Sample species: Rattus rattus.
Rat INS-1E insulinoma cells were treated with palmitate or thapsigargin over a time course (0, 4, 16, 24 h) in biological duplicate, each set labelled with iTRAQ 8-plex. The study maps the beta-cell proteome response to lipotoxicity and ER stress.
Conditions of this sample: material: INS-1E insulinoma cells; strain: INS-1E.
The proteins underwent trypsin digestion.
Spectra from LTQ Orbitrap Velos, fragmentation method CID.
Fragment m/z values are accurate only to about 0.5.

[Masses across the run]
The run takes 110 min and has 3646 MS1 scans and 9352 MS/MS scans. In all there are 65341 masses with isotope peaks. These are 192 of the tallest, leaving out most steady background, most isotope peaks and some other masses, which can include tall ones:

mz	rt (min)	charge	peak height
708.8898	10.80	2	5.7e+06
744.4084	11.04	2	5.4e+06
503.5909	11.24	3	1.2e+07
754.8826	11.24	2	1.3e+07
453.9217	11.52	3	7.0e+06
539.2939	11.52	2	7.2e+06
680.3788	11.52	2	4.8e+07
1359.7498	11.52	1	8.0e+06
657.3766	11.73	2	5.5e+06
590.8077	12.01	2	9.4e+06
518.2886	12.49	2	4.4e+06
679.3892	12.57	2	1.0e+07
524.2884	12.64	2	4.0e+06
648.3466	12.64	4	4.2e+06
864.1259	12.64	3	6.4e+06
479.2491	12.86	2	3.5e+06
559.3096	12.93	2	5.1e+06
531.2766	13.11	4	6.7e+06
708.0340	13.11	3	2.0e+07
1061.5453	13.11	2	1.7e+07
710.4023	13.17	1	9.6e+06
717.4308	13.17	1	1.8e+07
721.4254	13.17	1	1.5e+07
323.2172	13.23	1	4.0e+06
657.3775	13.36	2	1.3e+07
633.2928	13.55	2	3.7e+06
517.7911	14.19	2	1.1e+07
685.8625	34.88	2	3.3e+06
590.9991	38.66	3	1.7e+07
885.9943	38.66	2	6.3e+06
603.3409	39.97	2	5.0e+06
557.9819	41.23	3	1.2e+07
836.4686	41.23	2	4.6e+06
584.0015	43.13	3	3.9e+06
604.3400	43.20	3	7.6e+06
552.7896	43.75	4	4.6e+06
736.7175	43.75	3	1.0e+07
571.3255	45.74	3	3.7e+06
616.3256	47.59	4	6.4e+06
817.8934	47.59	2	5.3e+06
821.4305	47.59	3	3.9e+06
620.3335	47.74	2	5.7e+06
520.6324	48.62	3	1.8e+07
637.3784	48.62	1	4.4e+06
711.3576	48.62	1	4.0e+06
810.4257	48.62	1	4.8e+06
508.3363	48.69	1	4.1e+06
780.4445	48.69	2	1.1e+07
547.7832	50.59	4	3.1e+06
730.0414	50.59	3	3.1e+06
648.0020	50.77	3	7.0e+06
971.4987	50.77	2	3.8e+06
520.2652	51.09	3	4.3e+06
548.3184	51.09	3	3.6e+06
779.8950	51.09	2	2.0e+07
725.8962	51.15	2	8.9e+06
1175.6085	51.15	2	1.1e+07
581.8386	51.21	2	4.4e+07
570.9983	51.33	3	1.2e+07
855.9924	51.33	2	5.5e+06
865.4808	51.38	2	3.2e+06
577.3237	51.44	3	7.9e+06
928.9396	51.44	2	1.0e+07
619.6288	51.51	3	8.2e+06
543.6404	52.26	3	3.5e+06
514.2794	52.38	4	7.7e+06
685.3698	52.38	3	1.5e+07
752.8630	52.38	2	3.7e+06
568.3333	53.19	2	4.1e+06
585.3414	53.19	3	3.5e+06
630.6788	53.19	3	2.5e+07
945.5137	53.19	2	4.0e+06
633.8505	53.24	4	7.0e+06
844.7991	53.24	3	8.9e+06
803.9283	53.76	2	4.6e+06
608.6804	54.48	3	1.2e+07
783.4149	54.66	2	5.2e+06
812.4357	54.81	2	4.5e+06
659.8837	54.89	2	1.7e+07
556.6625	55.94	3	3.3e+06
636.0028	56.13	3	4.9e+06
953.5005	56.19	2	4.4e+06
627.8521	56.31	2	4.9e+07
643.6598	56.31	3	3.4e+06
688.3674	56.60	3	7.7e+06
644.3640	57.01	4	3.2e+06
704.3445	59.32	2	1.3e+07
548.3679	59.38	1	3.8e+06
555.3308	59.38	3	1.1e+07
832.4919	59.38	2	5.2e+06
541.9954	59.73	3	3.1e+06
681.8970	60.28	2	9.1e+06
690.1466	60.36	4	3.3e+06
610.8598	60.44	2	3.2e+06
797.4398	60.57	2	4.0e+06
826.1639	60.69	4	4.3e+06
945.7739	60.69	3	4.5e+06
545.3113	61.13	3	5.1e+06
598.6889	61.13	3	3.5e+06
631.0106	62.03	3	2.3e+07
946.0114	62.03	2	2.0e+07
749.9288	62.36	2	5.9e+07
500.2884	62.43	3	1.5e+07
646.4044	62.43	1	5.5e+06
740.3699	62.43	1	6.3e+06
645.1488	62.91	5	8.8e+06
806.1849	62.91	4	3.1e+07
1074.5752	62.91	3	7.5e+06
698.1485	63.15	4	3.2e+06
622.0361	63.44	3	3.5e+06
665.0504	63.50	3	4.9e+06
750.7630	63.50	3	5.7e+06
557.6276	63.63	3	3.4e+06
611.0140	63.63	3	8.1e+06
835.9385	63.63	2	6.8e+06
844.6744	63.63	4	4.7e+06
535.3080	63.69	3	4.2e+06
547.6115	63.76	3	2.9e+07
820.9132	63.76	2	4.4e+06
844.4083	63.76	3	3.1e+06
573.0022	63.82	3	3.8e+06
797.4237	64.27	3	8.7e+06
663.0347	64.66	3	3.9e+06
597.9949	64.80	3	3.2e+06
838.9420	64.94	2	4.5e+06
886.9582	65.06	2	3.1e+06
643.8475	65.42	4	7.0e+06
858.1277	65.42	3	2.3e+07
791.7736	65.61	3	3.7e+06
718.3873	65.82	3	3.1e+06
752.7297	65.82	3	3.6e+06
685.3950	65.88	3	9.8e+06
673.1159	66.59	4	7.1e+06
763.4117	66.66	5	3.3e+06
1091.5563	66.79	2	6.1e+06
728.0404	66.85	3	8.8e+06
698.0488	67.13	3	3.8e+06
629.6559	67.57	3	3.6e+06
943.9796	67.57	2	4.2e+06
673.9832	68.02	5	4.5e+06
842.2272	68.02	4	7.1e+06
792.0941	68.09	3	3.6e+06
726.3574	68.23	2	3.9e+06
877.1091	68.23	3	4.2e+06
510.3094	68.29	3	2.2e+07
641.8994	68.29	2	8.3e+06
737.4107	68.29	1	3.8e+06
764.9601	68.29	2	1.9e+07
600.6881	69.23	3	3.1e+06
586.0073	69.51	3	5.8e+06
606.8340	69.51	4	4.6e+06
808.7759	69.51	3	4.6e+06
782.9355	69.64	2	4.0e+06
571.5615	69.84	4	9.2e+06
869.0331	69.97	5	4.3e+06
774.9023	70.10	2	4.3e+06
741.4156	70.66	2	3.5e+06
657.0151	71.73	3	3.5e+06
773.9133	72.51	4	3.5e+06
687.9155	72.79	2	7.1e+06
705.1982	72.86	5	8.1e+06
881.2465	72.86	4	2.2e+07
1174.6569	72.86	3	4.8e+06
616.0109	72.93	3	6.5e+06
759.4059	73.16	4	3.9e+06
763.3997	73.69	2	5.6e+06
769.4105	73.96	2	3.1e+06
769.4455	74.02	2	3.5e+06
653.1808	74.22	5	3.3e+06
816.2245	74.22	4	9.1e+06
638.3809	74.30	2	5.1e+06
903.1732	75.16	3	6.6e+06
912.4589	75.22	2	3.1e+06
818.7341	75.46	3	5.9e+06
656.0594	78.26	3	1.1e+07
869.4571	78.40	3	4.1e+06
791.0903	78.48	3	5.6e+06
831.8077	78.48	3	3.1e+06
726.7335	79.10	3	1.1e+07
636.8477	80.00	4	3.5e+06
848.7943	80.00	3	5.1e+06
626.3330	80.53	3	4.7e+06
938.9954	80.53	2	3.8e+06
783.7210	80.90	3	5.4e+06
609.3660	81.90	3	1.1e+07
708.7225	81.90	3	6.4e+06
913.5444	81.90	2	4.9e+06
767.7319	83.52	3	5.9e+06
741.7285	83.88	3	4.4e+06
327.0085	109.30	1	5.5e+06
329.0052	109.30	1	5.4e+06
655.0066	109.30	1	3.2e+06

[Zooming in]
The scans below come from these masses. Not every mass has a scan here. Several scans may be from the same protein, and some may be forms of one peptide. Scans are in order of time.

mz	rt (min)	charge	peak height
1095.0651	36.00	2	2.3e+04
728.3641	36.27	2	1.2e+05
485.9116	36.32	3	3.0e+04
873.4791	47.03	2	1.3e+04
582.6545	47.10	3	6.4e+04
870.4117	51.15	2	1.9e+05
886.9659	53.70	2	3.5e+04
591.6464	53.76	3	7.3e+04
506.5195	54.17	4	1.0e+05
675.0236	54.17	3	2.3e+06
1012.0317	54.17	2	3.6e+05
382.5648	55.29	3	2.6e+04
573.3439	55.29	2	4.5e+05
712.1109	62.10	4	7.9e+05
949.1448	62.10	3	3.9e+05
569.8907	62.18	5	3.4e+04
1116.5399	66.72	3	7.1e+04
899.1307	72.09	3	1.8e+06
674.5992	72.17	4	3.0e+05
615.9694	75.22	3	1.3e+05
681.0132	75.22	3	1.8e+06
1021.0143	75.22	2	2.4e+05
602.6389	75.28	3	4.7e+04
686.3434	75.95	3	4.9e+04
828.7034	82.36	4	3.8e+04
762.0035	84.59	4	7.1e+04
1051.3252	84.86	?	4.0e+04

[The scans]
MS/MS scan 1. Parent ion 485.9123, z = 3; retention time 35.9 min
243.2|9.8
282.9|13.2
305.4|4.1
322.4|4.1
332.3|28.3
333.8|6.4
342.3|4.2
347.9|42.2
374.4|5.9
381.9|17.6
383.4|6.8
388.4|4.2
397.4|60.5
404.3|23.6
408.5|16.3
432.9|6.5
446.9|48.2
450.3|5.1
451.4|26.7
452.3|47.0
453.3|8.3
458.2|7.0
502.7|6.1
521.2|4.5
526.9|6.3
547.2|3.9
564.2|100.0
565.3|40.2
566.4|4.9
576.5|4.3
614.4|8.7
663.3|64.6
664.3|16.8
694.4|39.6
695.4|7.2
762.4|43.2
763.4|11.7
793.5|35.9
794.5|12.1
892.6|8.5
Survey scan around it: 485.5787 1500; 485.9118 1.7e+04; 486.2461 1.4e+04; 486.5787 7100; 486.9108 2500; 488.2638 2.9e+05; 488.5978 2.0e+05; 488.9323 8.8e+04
Peptide: (itraq8)-M(ox)IEVVC(cam)NDR
Certainty: very strong, 99%
Source protein: Ubiquitin-like protein 5 (Ubl5, A0ABK0LJN3, Rattus norvegicus)
Peak identities:
243.2|9.8 "?"
282.9|13.2 "y4++"
305.4|4.1 "?"
322.4|4.1 "?"
332.3|28.3 "y5++"
333.8|6.4 "?"
342.3|4.2 "?"
347.9|42.2 "b3++"
374.4|5.9 "?"
381.9|17.6 "y6++"
383.4|6.8 "?"
388.4|4.2 "b4-H2O++"
397.4|60.5 "b4++"
404.3|23.6 "y3"
408.5|16.3 "?"
432.9|6.5 "?"
446.9|48.2 "?"
450.3|5.1 "?"
451.4|26.7 "?"
452.3|47.0 "b1"
453.3|8.3 "b1 iso1"
458.2|7.0 "?"
502.7|6.1 "y8++"
521.2|4.5 "?"
526.9|6.3 "b6++"
547.2|3.9 "y4-NH3"
564.2|100.0 "y4"
565.3|40.2 "?"
566.4|4.9 "?"
576.5|4.3 "?"
614.4|8.7 "?"
663.3|64.6 "y5"
664.3|16.8 "y5 iso1"
694.4|39.6 "b3"
695.4|7.2 "b3 iso1"
762.4|43.2 "y6"
763.4|11.7 "y6 iso1"
793.5|35.9 "b4"
794.5|12.1 "b4 iso1"
892.6|8.5 "b5"

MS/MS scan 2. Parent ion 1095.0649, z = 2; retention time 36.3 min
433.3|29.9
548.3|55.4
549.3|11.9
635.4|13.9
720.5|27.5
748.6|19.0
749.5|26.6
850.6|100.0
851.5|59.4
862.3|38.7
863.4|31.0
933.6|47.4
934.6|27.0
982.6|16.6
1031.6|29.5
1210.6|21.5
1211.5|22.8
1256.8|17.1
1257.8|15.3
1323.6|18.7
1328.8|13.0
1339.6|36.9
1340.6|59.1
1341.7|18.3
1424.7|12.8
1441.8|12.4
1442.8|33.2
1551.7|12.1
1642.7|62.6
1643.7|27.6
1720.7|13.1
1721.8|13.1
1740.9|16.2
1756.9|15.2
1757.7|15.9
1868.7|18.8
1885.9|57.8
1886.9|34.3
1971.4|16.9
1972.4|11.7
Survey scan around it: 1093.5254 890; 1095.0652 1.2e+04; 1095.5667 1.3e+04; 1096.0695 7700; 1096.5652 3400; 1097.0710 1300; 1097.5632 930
Peptide: (itraq8)-QDSINAYNEPNSTK(itraq8)
Certainty: very strong, 99%
Source protein: SWI/SNF related, matrix associated, actin dependent regulator of chromatin, subfamily a, member 5 (Smarca5, A0A8I5ZQQ5, Rattus norvegicus)
Peak identities:
433.3|29.9 "b1"
548.3|55.4 "b2"
549.3|11.9 "b2 iso1"
635.4|13.9 "b3"
720.5|27.5 "a4"
748.6|19.0 "b4"
749.5|26.6 "?"
850.6|100.0 "y5"
851.5|59.4 "y5 iso1"
862.3|38.7 "b5"
863.4|31.0 "?"
933.6|47.4 "b6"
934.6|27.0 "b6 iso1"
982.6|16.6 "?"
1031.6|29.5 "?"
1210.6|21.5 "b8"
1211.5|22.8 "?"
1256.8|17.1 "y8"
1257.8|15.3 "y8 iso1"
1323.6|18.7 "?"
1328.8|13.0 "?"
1339.6|36.9 "b9"
1340.6|59.1 "?"
1341.7|18.3 "?"
1424.7|12.8 "y10-NH3"
1441.8|12.4 "y10"
1442.8|33.2 "?"
1551.7|12.1 "?"
1642.7|62.6 "?"
1643.7|27.6 "?"
1720.7|13.1 "b13-H2O"
1721.8|13.1 "?"
1740.9|16.2 "?"
1756.9|15.2 "y13"
1757.7|15.9 "y13 iso1"
1868.7|18.8 "?"
1885.9|57.8 "?"
1886.9|34.3 "?"
1971.4|16.9 "?"
1972.4|11.7 "?"

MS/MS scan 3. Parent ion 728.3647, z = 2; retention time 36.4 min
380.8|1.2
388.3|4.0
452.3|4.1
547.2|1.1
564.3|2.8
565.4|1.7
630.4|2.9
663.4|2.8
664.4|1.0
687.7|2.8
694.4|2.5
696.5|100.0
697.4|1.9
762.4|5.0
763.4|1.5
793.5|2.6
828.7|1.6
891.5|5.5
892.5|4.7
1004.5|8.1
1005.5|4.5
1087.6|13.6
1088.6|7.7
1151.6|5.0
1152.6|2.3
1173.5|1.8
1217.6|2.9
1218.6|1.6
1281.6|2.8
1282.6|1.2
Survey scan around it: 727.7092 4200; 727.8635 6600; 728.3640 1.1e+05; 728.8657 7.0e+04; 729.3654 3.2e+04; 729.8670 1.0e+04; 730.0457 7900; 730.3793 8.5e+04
The same neutral mass as scan 1, at another charge. The peaks in common include that scan's b1, b3, b4, y4, y5 and y6.
Peptide: (itraq8)-M(ox)IEVVC(cam)NDR
Certainty: very strong, 99%
Source protein: Ubiquitin-like protein 5 (Ubl5, A0ABK0LJN3, Rattus norvegicus)
Peak identities:
380.8|1.2 "?"
388.3|4.0 "?"
452.3|4.1 "b1"
547.2|1.1 "?"
564.3|2.8 "y4"
565.4|1.7 "?"
630.4|2.9 "?"
663.4|2.8 "y5"
664.4|1.0 "y5 iso1"
687.7|2.8 "?"
694.4|2.5 "b3"
696.5|100.0 "?"
697.4|1.9 "?"
762.4|5.0 "y6"
763.4|1.5 "y6 iso1"
793.5|2.6 "b4"
828.7|1.6 "?"
891.5|5.5 "y7"
892.5|4.7 "?"
1004.5|8.1 "y8"
1005.5|4.5 "y8 iso1"
1087.6|13.6 "?"
1088.6|7.7 "?"
1151.6|5.0 "?"
1152.6|2.3 "?"
1173.5|1.8 "?"
1217.6|2.9 "?"
1218.6|1.6 "?"
1281.6|2.8 "b8"
1282.6|1.2 "b8 iso1"

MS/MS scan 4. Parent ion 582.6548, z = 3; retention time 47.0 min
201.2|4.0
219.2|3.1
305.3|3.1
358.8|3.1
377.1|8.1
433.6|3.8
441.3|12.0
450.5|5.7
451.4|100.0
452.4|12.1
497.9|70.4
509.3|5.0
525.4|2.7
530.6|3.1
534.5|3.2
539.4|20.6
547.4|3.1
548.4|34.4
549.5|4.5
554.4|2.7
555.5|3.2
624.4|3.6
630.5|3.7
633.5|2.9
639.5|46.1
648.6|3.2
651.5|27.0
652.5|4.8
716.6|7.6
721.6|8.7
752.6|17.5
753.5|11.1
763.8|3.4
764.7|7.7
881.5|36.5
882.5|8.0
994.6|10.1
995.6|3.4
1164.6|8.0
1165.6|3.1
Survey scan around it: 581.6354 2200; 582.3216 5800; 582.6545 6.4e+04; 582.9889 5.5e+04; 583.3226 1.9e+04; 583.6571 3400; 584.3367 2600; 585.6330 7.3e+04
Peptide: (itraq8)-GM(ox)DEQLTSLK(itraq8)
Certainty: very strong, 99%
Source protein: Utrophin (Utrn, G3V7L1, Rattus norvegicus)
Peak identities:
201.2|4.0 "?"
219.2|3.1 "?"
305.3|3.1 "?"
358.8|3.1 "?"
377.1|8.1 "y4++"
433.6|3.8 "y5++"
441.3|12.0 "b5++"
450.5|5.7 "?"
451.4|100.0 "y1"
452.4|12.1 "y1 iso1"
497.9|70.4 "?"
509.3|5.0 "b2"
525.4|2.7 "?"
530.6|3.1 "?"
534.5|3.2 "?"
539.4|20.6 "b7-H2O++"
547.4|3.1 "y2-NH3"
548.4|34.4 "b7++"
549.5|4.5 "?"
554.4|2.7 "?"
555.5|3.2 "?"
624.4|3.6 "b3"
630.5|3.7 "?"
633.5|2.9 "y3-H2O"
639.5|46.1 "b9-H2O++"
648.6|3.2 "b9++"
651.5|27.0 "y3"
652.5|4.8 "y3 iso1"
716.6|7.6 "?"
721.6|8.7 "?"
752.6|17.5 "y4"
753.5|11.1 "?"
763.8|3.4 "?"
764.7|7.7 "?"
881.5|36.5 "b5"
882.5|8.0 "b5 iso1"
994.6|10.1 "b6"
995.6|3.4 "b6 iso1"
1164.6|8.0 "b8-H2O"
1165.6|3.1 "?"

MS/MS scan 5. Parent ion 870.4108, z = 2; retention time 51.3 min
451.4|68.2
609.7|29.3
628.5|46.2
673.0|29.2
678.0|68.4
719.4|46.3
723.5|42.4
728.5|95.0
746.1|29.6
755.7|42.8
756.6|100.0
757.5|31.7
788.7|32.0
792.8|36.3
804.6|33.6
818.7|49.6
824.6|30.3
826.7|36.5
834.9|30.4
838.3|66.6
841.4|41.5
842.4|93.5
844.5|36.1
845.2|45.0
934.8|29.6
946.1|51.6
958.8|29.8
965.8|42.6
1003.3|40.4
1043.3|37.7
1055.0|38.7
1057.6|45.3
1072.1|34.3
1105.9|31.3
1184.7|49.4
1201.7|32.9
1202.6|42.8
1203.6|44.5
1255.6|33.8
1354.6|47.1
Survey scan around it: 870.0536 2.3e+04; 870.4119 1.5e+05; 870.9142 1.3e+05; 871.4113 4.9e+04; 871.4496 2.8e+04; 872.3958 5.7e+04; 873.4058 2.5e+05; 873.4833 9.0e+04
Peptide: none found

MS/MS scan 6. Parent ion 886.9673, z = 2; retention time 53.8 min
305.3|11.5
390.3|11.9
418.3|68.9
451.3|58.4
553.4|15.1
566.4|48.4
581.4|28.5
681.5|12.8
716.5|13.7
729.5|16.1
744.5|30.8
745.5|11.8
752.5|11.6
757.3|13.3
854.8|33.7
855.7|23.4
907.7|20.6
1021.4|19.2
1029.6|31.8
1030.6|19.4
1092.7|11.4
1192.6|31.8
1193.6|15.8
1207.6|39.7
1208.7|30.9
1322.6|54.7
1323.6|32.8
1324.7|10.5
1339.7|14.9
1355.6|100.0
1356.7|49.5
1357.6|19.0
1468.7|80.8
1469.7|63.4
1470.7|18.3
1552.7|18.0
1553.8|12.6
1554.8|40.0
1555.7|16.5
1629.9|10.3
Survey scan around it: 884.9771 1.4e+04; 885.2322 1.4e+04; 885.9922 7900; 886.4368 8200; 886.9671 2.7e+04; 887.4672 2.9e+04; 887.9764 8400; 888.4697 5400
Peptide: (itraq8)-IYYYNADDK(itraq8)
Certainty: very strong, 99%
Source protein: Pre-mRNA processing factor 40 homolog B (Prpf40b, A0ABK0M0G0, Rattus norvegicus)
Peak identities:
305.3|11.5 "?"
390.3|11.9 "a1"
418.3|68.9 "b1"
451.3|58.4 "y1"
553.4|15.1 "a2"
566.4|48.4 "y2"
581.4|28.5 "b2"
681.5|12.8 "y3"
716.5|13.7 "a3"
729.5|16.1 "?"
744.5|30.8 "b3"
745.5|11.8 "b3 iso1"
752.5|11.6 "y4"
757.3|13.3 "?"
854.8|33.7 "?"
855.7|23.4 "?"
907.7|20.6 "b4"
1021.4|19.2 "b5"
1029.6|31.8 "y6"
1030.6|19.4 "y6 iso1"
1092.7|11.4 "b6"
1192.6|31.8 "y7"
1193.6|15.8 "y7 iso1"
1207.6|39.7 "b7"
1208.7|30.9 "b7 iso1"
1322.6|54.7 "b8"
1323.6|32.8 "b8 iso1"
1324.7|10.5 "?"
1339.7|14.9 "?"
1355.6|100.0 "y8"
1356.7|49.5 "y8 iso1"
1357.6|19.0 "?"
1468.7|80.8 "?"
1469.7|63.4 "?"
1470.7|18.3 "?"
1552.7|18.0 "?"
1553.8|12.6 "?"
1554.8|40.0 "?"
1555.7|16.5 "?"
1629.9|10.3 "?"

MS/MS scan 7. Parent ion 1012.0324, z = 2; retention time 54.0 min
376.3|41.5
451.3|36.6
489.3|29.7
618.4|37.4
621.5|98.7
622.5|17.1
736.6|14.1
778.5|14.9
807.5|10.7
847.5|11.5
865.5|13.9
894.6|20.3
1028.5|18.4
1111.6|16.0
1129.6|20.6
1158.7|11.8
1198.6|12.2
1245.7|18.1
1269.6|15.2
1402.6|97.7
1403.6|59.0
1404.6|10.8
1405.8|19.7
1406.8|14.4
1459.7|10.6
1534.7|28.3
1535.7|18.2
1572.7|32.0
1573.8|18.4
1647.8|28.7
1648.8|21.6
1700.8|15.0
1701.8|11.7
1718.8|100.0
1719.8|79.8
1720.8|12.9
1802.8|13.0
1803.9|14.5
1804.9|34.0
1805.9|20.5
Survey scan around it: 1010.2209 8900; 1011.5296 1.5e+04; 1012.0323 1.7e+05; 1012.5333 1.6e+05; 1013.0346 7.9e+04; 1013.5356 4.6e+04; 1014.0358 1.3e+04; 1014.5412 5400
Peptide: (itraq8)-AIEC(cam)SYTSADGLK(itraq8)
Certainty: very strong, 99%
Source protein: 7-dehydrocholesterol reductase (Dhcr7, Q9Z2Z8, Rattus norvegicus)
Peak identities:
376.3|41.5 "b1"
451.3|36.6 "y1"
489.3|29.7 "b2"
618.4|37.4 "b3"
621.5|98.7 "y3"
622.5|17.1 "y3 iso1"
736.6|14.1 "y4"
778.5|14.9 "b4"
807.5|10.7 "y5"
847.5|11.5 "b5-H2O"
865.5|13.9 "b5"
894.6|20.3 "y6"
1028.5|18.4 "b6"
1111.6|16.0 "b7-H2O"
1129.6|20.6 "b7"
1158.7|11.8 "y8"
1198.6|12.2 "b8-H2O"
1245.7|18.1 "y9"
1269.6|15.2 "b9-H2O"
1402.6|97.7 "b10"
1403.6|59.0 "b10 iso1"
1404.6|10.8 "?"
1405.8|19.7 "y10"
1406.8|14.4 "y10 iso1"
1459.7|10.6 "b11"
1534.7|28.3 "y11"
1535.7|18.2 "y11 iso1"
1572.7|32.0 "b12"
1573.8|18.4 "b12 iso1"
1647.8|28.7 "y12"
1648.8|21.6 "y12 iso1"
1700.8|15.0 "?"
1701.8|11.7 "?"
1718.8|100.0 "?"
1719.8|79.8 "?"
1720.8|12.9 "?"
1802.8|13.0 "?"
1803.9|14.5 "?"
1804.9|34.0 "?"
1805.9|20.5 "?"

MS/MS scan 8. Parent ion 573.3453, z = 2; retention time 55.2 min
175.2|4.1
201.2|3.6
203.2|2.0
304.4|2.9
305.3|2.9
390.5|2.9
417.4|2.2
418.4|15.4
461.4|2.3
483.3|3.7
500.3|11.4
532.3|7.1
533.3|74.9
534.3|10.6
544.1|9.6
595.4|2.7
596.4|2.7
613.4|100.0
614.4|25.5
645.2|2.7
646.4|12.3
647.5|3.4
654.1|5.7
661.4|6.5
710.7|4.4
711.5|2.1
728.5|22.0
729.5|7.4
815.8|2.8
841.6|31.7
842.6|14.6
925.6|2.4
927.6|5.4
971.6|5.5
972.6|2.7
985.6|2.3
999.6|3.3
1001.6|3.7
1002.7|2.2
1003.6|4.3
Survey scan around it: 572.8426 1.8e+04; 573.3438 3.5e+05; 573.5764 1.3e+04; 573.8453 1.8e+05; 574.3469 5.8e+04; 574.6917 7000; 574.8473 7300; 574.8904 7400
Peptide: (itraq8)-LDLPVER
Certainty: strong, 85%
Alternative assignments: none of these - very weak, 15%
Source protein: CTP synthase (Ctps1, A0ABK0L143, Rattus norvegicus)
Peak identities:
175.2|4.1 "y1"
201.2|3.6 "?"
203.2|2.0 "?"
304.4|2.9 "?"
305.3|2.9 "?"
390.5|2.9 "?"
417.4|2.2 "?"
418.4|15.4 "b1"
461.4|2.3 "?"
483.3|3.7 "y4-NH3"
500.3|11.4 "y4"
532.3|7.1 "?"
533.3|74.9 "b2"
534.3|10.6 "b2 iso1"
544.1|9.6 "?"
595.4|2.7 "y5-H2O"
596.4|2.7 "?"
613.4|100.0 "y5"
614.4|25.5 "y5 iso1"
645.2|2.7 "?"
646.4|12.3 "b3"
647.5|3.4 "b3 iso1"
654.1|5.7 "?"
661.4|6.5 "?"
710.7|4.4 "?"
711.5|2.1 "?"
728.5|22.0 "y6"
729.5|7.4 "y6 iso1"
815.8|2.8 "?"
841.6|31.7 "?"
842.6|14.6 "?"
925.6|2.4 "?"
927.6|5.4 "?"
971.6|5.5 "b6"
972.6|2.7 "b6 iso1"
985.6|2.3 "?"
999.6|3.3 "?"
1001.6|3.7 "?"
1002.7|2.2 "?"
1003.6|4.3 "?"

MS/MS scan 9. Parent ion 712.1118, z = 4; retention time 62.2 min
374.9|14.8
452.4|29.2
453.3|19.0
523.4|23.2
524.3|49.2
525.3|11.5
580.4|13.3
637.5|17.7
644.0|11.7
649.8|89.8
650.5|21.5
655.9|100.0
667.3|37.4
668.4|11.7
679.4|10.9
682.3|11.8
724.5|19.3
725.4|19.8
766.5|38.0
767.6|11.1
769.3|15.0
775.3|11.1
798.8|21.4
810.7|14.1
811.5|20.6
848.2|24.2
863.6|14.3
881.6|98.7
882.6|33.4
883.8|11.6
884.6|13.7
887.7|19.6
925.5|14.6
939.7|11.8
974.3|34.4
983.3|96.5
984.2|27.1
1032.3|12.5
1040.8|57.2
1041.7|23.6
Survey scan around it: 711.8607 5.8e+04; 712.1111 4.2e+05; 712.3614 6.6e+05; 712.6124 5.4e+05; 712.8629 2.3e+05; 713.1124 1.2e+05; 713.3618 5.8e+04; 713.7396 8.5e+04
Peptide: (itraq8)-FAGSVDPTM(ox)DK(itraq8)FNSSIAYDR
Certainty: very strong, 99%
Source protein: Argininosuccinate lyase (Asl, P20673, Rattus norvegicus)
Peak identities:
374.9|14.8 "?"
452.4|29.2 "b1"
453.3|19.0 "y3"
523.4|23.2 "b2"
524.3|49.2 "y4"
525.3|11.5 "y4 iso1"
580.4|13.3 "b3"
637.5|17.7 "y5"
644.0|11.7 "?"
649.8|89.8 "?"
650.5|21.5 "?"
655.9|100.0 "y14+++"
667.3|37.4 "?"
668.4|11.7 "?"
679.4|10.9 "?"
682.3|11.8 "?"
724.5|19.3 "y6"
725.4|19.8 "?"
766.5|38.0 "b5"
767.6|11.1 "b5 iso1"
769.3|15.0 "?"
775.3|11.1 "y18+++"
798.8|21.4 "?"
810.7|14.1 "y11++"
811.5|20.6 "y7"
848.2|24.2 "?"
863.6|14.3 "b6-H2O"
881.6|98.7 "b6"
882.6|33.4 "b6 iso1"
883.8|11.6 "?"
884.6|13.7 "?"
887.7|19.6 "b11++"
925.5|14.6 "y8"
939.7|11.8 "?"
974.3|34.4 "?"
983.3|96.5 "y14++"
984.2|27.1 "?"
1032.3|12.5 "?"
1040.8|57.2 "y15++"
1041.7|23.6 "?"

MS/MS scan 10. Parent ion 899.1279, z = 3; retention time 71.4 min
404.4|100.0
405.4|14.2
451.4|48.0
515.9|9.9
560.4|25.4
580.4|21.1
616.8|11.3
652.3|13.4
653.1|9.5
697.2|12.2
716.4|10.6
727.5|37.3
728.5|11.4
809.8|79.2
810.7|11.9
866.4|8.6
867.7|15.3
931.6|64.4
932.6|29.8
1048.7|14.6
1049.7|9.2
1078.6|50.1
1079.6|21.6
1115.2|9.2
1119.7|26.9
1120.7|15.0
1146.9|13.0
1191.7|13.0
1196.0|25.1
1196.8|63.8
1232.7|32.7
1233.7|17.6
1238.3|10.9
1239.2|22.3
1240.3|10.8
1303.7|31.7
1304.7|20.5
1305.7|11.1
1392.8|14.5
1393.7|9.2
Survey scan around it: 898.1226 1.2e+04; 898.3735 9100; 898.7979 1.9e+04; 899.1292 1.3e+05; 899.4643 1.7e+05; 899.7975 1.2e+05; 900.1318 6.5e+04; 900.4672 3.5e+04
Peptide: (itraq8)-VPSTETEALASNLM(ox)GM(ox)FEK(itraq8)
Certainty: very strong, 99%
Source protein: Rab GDP dissociation inhibitor alpha (Gdi1, P50398, Rattus norvegicus)
Peak identities:
404.4|100.0 "b1"
405.4|14.2 "b1 iso1"
451.4|48.0 "y1"
515.9|9.9 "?"
560.4|25.4 "a3"
580.4|21.1 "y2"
616.8|11.3 "b9++"
652.3|13.4 "b10++"
653.1|9.5 "?"
697.2|12.2 "y9++"
716.4|10.6 "?"
727.5|37.3 "y3"
728.5|11.4 "y3 iso1"
809.8|79.2 "b13++"
810.7|11.9 "?"
866.4|8.6 "?"
867.7|15.3 "?"
931.6|64.4 "y5"
932.6|29.8 "y5 iso1"
1048.7|14.6 "b7"
1049.7|9.2 "b7 iso1"
1078.6|50.1 "y6"
1079.6|21.6 "y6 iso1"
1115.2|9.2 "?"
1119.7|26.9 "b8"
1120.7|15.0 "b8 iso1"
1146.9|13.0 "y18++"
1191.7|13.0 "y7"
1196.0|25.1 "?"
1196.8|63.8 "?"
1232.7|32.7 "b9"
1233.7|17.6 "b9 iso1"
1238.3|10.9 "?"
1239.2|22.3 "?"
1240.3|10.8 "?"
1303.7|31.7 "b10"
1304.7|20.5 "b10 iso1"
1305.7|11.1 "y8"
1392.8|14.5 "y9"
1393.7|9.2 "y9 iso1"

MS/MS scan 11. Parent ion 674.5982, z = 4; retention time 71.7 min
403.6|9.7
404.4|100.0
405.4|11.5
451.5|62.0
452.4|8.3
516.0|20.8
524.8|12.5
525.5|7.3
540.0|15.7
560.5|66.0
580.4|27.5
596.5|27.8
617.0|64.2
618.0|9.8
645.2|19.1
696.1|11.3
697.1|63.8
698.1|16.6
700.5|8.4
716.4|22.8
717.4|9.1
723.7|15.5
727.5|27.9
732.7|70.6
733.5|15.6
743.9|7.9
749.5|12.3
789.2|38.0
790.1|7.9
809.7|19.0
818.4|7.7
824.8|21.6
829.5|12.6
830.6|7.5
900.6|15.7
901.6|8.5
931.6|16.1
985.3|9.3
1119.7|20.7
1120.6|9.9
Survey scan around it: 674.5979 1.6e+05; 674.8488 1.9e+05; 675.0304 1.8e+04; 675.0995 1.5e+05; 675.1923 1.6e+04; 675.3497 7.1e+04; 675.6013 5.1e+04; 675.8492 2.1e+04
The same neutral mass as scan 10, at another charge and at about the same time. Shared peaks include that scan's b8, b9++, b13++, y1, y2, y3, y5 and y9++.
Peptide: (itraq8)-VPSTETEALASNLM(ox)GM(ox)FEK(itraq8)
Certainty: very strong, 99%
Source protein: Rab GDP dissociation inhibitor alpha (Gdi1, P50398, Rattus norvegicus)
Peak identities:
403.6|9.7 "?"
404.4|100.0 "b1"
405.4|11.5 "b1 iso1"
451.5|62.0 "y1"
452.4|8.3 "y1 iso1"
516.0|20.8 "?"
524.8|12.5 "?"
525.5|7.3 "?"
540.0|15.7 "y6++"
560.5|66.0 "a3"
580.4|27.5 "y2"
596.5|27.8 "y7++"
617.0|64.2 "b9++"
618.0|9.8 "?"
645.2|19.1 "?"
696.1|11.3 "b11++"
697.1|63.8 "y9++"
698.1|16.6 "?"
700.5|8.4 "?"
716.4|22.8 "?"
717.4|9.1 "?"
723.7|15.5 "?"
727.5|27.9 "y3"
732.7|70.6 "y10++"
733.5|15.6 "?"
743.9|7.9 "b12-H2O++"
749.5|12.3 "?"
789.2|38.0 "y11++"
790.1|7.9 "?"
809.7|19.0 "b13++"
818.4|7.7 "b5"
824.8|21.6 "y12++"
829.5|12.6 "?"
830.6|7.5 "?"
900.6|15.7 "?"
901.6|8.5 "?"
931.6|16.1 "y5"
985.3|9.3 "b16++"
1119.7|20.7 "b8"
1120.6|9.9 "b8 iso1"

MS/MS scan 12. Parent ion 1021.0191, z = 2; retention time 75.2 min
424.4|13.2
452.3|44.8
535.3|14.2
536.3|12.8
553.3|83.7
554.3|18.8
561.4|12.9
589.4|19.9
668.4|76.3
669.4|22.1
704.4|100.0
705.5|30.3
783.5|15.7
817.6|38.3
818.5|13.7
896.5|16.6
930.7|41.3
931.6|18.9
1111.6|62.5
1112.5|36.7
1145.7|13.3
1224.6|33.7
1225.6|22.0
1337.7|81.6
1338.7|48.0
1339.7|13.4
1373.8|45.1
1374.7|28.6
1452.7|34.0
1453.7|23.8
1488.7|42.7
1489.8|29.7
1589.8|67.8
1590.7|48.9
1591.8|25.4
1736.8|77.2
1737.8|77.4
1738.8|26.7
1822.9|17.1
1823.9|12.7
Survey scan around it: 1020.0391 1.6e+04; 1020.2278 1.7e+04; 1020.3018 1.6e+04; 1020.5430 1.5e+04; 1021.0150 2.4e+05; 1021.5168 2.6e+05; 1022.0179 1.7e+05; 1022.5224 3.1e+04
Peptide: (itraq8)-FHDLLSQLDDQYSR
Certainty: very strong, 99%
Source protein: Signal transducer and activator of transcription 1 (Stat1, A0A0G2JX93, Rattus norvegicus)
Peak identities:
424.4|13.2 "a1"
452.3|44.8 "b1"
535.3|14.2 "y4-H2O"
536.3|12.8 "?"
553.3|83.7 "y4"
554.3|18.8 "y4 iso1"
561.4|12.9 "a2"
589.4|19.9 "b2"
668.4|76.3 "y5"
669.4|22.1 "y5 iso1"
704.4|100.0 "b3"
705.5|30.3 "b3 iso1"
783.5|15.7 "y6"
817.6|38.3 "b4"
818.5|13.7 "b4 iso1"
896.5|16.6 "y7"
930.7|41.3 "b5"
931.6|18.9 "b5 iso1"
1111.6|62.5 "y9"
1112.5|36.7 "y9 iso1"
1145.7|13.3 "b7"
1224.6|33.7 "y10"
1225.6|22.0 "y10 iso1"
1337.7|81.6 "y11"
1338.7|48.0 "y11 iso1"
1339.7|13.4 "?"
1373.8|45.1 "b9"
1374.7|28.6 "b9 iso1"
1452.7|34.0 "y12"
1453.7|23.8 "y12 iso1"
1488.7|42.7 "b10"
1489.8|29.7 "b10 iso1"
1589.8|67.8 "y13"
1590.7|48.9 "y13 iso1"
1591.8|25.4 "?"
1736.8|77.2 "?"
1737.8|77.4 "?"
1738.8|26.7 "?"
1822.9|17.1 "?"
1823.9|12.7 "?"

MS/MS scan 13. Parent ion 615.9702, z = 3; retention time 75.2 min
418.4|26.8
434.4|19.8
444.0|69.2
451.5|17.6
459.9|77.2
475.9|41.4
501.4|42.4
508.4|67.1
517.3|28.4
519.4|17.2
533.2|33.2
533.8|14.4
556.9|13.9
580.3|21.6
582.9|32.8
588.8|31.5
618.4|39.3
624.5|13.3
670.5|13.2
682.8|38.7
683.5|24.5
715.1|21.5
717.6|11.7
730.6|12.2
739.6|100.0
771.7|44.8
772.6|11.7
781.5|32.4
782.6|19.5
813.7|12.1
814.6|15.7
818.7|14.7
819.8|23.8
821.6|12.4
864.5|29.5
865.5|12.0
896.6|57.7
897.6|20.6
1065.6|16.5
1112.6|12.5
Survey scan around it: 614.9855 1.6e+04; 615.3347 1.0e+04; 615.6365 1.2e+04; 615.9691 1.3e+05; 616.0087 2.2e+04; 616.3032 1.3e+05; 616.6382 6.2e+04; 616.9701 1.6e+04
Peptide: no peptide assigned

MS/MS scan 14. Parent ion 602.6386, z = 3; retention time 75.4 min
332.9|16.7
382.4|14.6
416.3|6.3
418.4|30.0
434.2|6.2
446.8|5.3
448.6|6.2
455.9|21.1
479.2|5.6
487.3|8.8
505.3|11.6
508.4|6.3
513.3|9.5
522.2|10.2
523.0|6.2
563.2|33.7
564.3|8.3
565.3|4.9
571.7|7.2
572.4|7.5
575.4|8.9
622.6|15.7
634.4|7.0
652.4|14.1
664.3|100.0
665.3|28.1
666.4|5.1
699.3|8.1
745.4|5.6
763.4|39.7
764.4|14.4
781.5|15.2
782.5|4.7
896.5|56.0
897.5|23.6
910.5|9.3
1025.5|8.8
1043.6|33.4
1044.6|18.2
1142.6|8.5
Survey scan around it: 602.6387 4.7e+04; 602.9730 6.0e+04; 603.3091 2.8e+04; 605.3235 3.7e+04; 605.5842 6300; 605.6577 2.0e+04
Peptide: (itraq8)-LSFEDFVTM(ox)TAS(-h2o)R
Certainty: weak, 40%
Alternative assignments: (itraq8)-LSFEDFVTM(ox)T(-h2o)ASR - very weak, 35%; (itraq8)-LSFEDFVT(-h2o)M(ox)TASR - very weak, 15%
Source protein: Peflin (Pef1, Q641Z8, Rattus norvegicus)
Peak identities, assuming the first:
332.9|16.7 "y6++"
382.4|14.6 "y7++"
416.3|6.3 "y4"
418.4|30.0 "b1"
434.2|6.2 "?"
446.8|5.3 "y8-H2O++"
448.6|6.2 "?"
455.9|21.1 "y8++"
479.2|5.6 "?"
487.3|8.8 "b2-H2O"
505.3|11.6 "b2"
508.4|6.3 "?"
513.3|9.5 "y9++ or b6-H2O++"
522.2|10.2 "b6++"
523.0|6.2 "?"
563.2|33.7 "y5"
564.3|8.3 "y5 iso1"
565.3|4.9 "?"
571.7|7.2 "?"
572.4|7.5 "?"
575.4|8.9 "?"
622.6|15.7 "b8++"
634.4|7.0 "b3-H2O"
652.4|14.1 "b3"
664.3|100.0 "y6"
665.3|28.1 "y6 iso1"
666.4|5.1 "?"
699.3|8.1 "?"
745.4|5.6 "y7-H2O"
763.4|39.7 "y7"
764.4|14.4 "y7 iso1"
781.5|15.2 "b4"
782.5|4.7 "b4 iso1"
896.5|56.0 "b5"
897.5|23.6 "b5 iso1"
910.5|9.3 "y8"
1025.5|8.8 "y9"
1043.6|33.4 "b6"
1044.6|18.2 "b6 iso1"
1142.6|8.5 "b7"

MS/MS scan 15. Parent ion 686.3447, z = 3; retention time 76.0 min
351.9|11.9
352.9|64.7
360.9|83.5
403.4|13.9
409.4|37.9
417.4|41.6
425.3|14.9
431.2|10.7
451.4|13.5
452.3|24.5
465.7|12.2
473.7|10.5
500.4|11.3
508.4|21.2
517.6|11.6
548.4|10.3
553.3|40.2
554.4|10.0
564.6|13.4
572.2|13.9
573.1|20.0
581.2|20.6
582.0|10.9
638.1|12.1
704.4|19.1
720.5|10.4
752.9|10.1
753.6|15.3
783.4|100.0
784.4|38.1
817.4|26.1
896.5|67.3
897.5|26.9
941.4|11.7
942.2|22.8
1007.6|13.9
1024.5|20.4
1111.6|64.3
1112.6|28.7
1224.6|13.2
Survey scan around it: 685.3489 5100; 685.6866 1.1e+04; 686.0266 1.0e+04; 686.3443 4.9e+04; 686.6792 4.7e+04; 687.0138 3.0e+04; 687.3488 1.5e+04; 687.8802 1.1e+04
Relative to scan 12, the neutral mass is about 15.99 Da heavier. Shared peaks include that scan's b1, y4, y6, y7, y9 and y10. Moved by the same mass: scan 12's b3 to 720.5.
Peptide: (itraq8)-FH(ox)DLLSQLDDQYSR
Certainty: moderate, 70%
Alternative assignments: none of these - very weak, 30%
Source protein: Signal transducer and activator of transcription 1 (Stat1, A0A0G2JX93, Rattus norvegicus), if the peptide is right
Peak identities:
351.9|11.9 "?"
352.9|64.7 "?"
360.9|83.5 "b3++"
403.4|13.9 "?"
409.4|37.9 "?"
417.4|41.6 "b4++"
425.3|14.9 "y3"
431.2|10.7 "?"
451.4|13.5 "?"
452.3|24.5 "b1"
465.7|12.2 "?"
473.7|10.5 "?"
500.4|11.3 "?"
508.4|21.2 "?"
517.6|11.6 "b6++"
548.4|10.3 "?"
553.3|40.2 "y4"
554.4|10.0 "y4 iso1"
564.6|13.4 "?"
572.2|13.9 "?"
573.1|20.0 "?"
581.2|20.6 "?"
582.0|10.9 "?"
638.1|12.1 "b8++"
704.4|19.1 "?"
720.5|10.4 "b3"
752.9|10.1 "b10++"
753.6|15.3 "?"
783.4|100.0 "y6"
784.4|38.1 "y6 iso1"
817.4|26.1 "b11++"
896.5|67.3 "y7"
897.5|26.9 "y7 iso1"
941.4|11.7 "?"
942.2|22.8 "b13++"
1007.6|13.9 "?"
1024.5|20.4 "y8"
1111.6|64.3 "y9"
1112.6|28.7 "y9 iso1"
1224.6|13.2 "y10"

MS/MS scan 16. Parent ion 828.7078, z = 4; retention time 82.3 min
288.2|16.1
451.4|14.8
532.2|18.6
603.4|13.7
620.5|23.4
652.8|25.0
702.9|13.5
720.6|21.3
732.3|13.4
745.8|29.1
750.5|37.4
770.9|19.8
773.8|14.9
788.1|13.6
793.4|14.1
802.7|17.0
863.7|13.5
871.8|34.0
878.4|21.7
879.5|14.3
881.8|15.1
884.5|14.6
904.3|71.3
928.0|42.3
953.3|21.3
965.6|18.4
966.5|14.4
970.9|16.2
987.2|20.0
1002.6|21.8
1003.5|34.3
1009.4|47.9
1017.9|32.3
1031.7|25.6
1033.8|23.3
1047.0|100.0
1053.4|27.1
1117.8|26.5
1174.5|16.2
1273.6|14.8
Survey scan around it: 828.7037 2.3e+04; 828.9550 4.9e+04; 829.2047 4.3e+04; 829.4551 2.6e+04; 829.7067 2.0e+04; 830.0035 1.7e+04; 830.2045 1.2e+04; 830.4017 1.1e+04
Peptide: (itraq8)-TK(itraq8)PPLEPGTVLYEAELSQFAEDIR
Certainty: strong, 90%
Source protein: Protein Niban 1 (Niban1, Q9ESN0, Rattus norvegicus)
Peak identities:
288.2|16.1 "y2"
451.4|14.8 "?"
532.2|18.6 "y4"
603.4|13.7 "y5"
620.5|23.4 "?"
652.8|25.0 "?"
702.9|13.5 "?"
720.6|21.3 "?"
732.3|13.4 "?"
745.8|29.1 "?"
750.5|37.4 "y6"
770.9|19.8 "?"
773.8|14.9 "?"
788.1|13.6 "?"
793.4|14.1 "?"
802.7|17.0 "?"
863.7|13.5 "?"
871.8|34.0 "b11++"
878.4|21.7 "y7"
879.5|14.3 "y7 iso1"
881.8|15.1 "?"
884.5|14.6 "?"
904.3|71.3 "?"
928.0|42.3 "?"
953.3|21.3 "b12++"
965.6|18.4 "y8"
966.5|14.4 "y8 iso1"
970.9|16.2 "y17++"
987.2|20.0 "?"
1002.6|21.8 "?"
1003.5|34.3 "?"
1009.4|47.9 "?"
1017.9|32.3 "b13++"
1031.7|25.6 "?"
1033.8|23.3 "?"
1047.0|100.0 "?"
1053.4|27.1 "b14++"
1117.8|26.5 "b15++ or a5"
1174.5|16.2 "b16++"
1273.6|14.8 "?"

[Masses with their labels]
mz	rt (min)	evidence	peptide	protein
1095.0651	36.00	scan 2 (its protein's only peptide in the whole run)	(itraq8)-QDSINAYNEPNSTK(itraq8)	Smarca5 (rests on one peptide)
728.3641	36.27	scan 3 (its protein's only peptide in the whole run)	(itraq8)-M(ox)IEVVC(cam)NDR	Ubl5 (rests on one peptide)
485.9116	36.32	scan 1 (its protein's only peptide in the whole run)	(itraq8)-M(ox)IEVVC(cam)NDR	Ubl5 (rests on one peptide)
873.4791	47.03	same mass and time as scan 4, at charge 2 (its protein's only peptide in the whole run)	(itraq8)-GM(ox)DEQLTSLK(itraq8)	Utrn (rests on one peptide)
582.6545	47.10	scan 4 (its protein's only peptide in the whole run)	(itraq8)-GM(ox)DEQLTSLK(itraq8)	Utrn (rests on one peptide)
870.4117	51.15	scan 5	unknown	-
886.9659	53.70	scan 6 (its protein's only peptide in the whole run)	(itraq8)-IYYYNADDK(itraq8)	Prpf40b (rests on one peptide)
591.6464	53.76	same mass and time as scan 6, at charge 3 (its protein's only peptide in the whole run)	(itraq8)-IYYYNADDK(itraq8)	Prpf40b (rests on one peptide)
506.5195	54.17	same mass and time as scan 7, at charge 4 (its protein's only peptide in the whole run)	(itraq8)-AIEC(cam)SYTSADGLK(itraq8)	Dhcr7 (rests on one peptide)
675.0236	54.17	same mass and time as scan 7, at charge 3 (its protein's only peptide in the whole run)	(itraq8)-AIEC(cam)SYTSADGLK(itraq8)	Dhcr7 (rests on one peptide)
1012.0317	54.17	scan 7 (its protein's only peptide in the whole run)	(itraq8)-AIEC(cam)SYTSADGLK(itraq8)	Dhcr7 (rests on one peptide)
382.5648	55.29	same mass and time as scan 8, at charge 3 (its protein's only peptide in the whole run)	(itraq8)-LDLPVER	Ctps1 (rests on one peptide)
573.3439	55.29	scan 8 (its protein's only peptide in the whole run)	(itraq8)-LDLPVER	Ctps1 (rests on one peptide)
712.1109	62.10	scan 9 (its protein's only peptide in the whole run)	(itraq8)-FAGSVDPTM(ox)DK(itraq8)FNSSIAYDR	Asl (rests on one peptide)
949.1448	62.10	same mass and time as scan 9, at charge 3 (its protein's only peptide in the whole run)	(itraq8)-FAGSVDPTM(ox)DK(itraq8)FNSSIAYDR	Asl (rests on one peptide)
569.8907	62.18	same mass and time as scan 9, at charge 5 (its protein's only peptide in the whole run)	(itraq8)-FAGSVDPTM(ox)DK(itraq8)FNSSIAYDR	Asl (rests on one peptide)
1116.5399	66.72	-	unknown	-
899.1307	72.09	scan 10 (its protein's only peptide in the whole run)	(itraq8)-VPSTETEALASNLM(ox)GM(ox)FEK(itraq8)	Gdi1 (rests on one peptide)
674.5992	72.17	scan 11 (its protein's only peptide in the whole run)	(itraq8)-VPSTETEALASNLM(ox)GM(ox)FEK(itraq8)	Gdi1 (rests on one peptide)
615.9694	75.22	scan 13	unknown	-
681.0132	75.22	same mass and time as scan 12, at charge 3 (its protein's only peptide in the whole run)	(itraq8)-FHDLLSQLDDQYSR	Stat1 (rests on one peptide)
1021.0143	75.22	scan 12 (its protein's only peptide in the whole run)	(itraq8)-FHDLLSQLDDQYSR	Stat1 (rests on one peptide)
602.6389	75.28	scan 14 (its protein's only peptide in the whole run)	(itraq8)-LSFEDFVTM(ox)TAS(-h2o)R (site uncertain)	Pef1 (rests on one peptide)
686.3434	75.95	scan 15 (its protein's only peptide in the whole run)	(itraq8)-FH(ox)DLLSQLDDQYSR (uncertain)	Stat1, if the peptide is right (rests on one peptide)
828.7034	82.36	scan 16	(itraq8)-TK(itraq8)PPLEPGTVLYEAELSQFAEDIR	Niban1
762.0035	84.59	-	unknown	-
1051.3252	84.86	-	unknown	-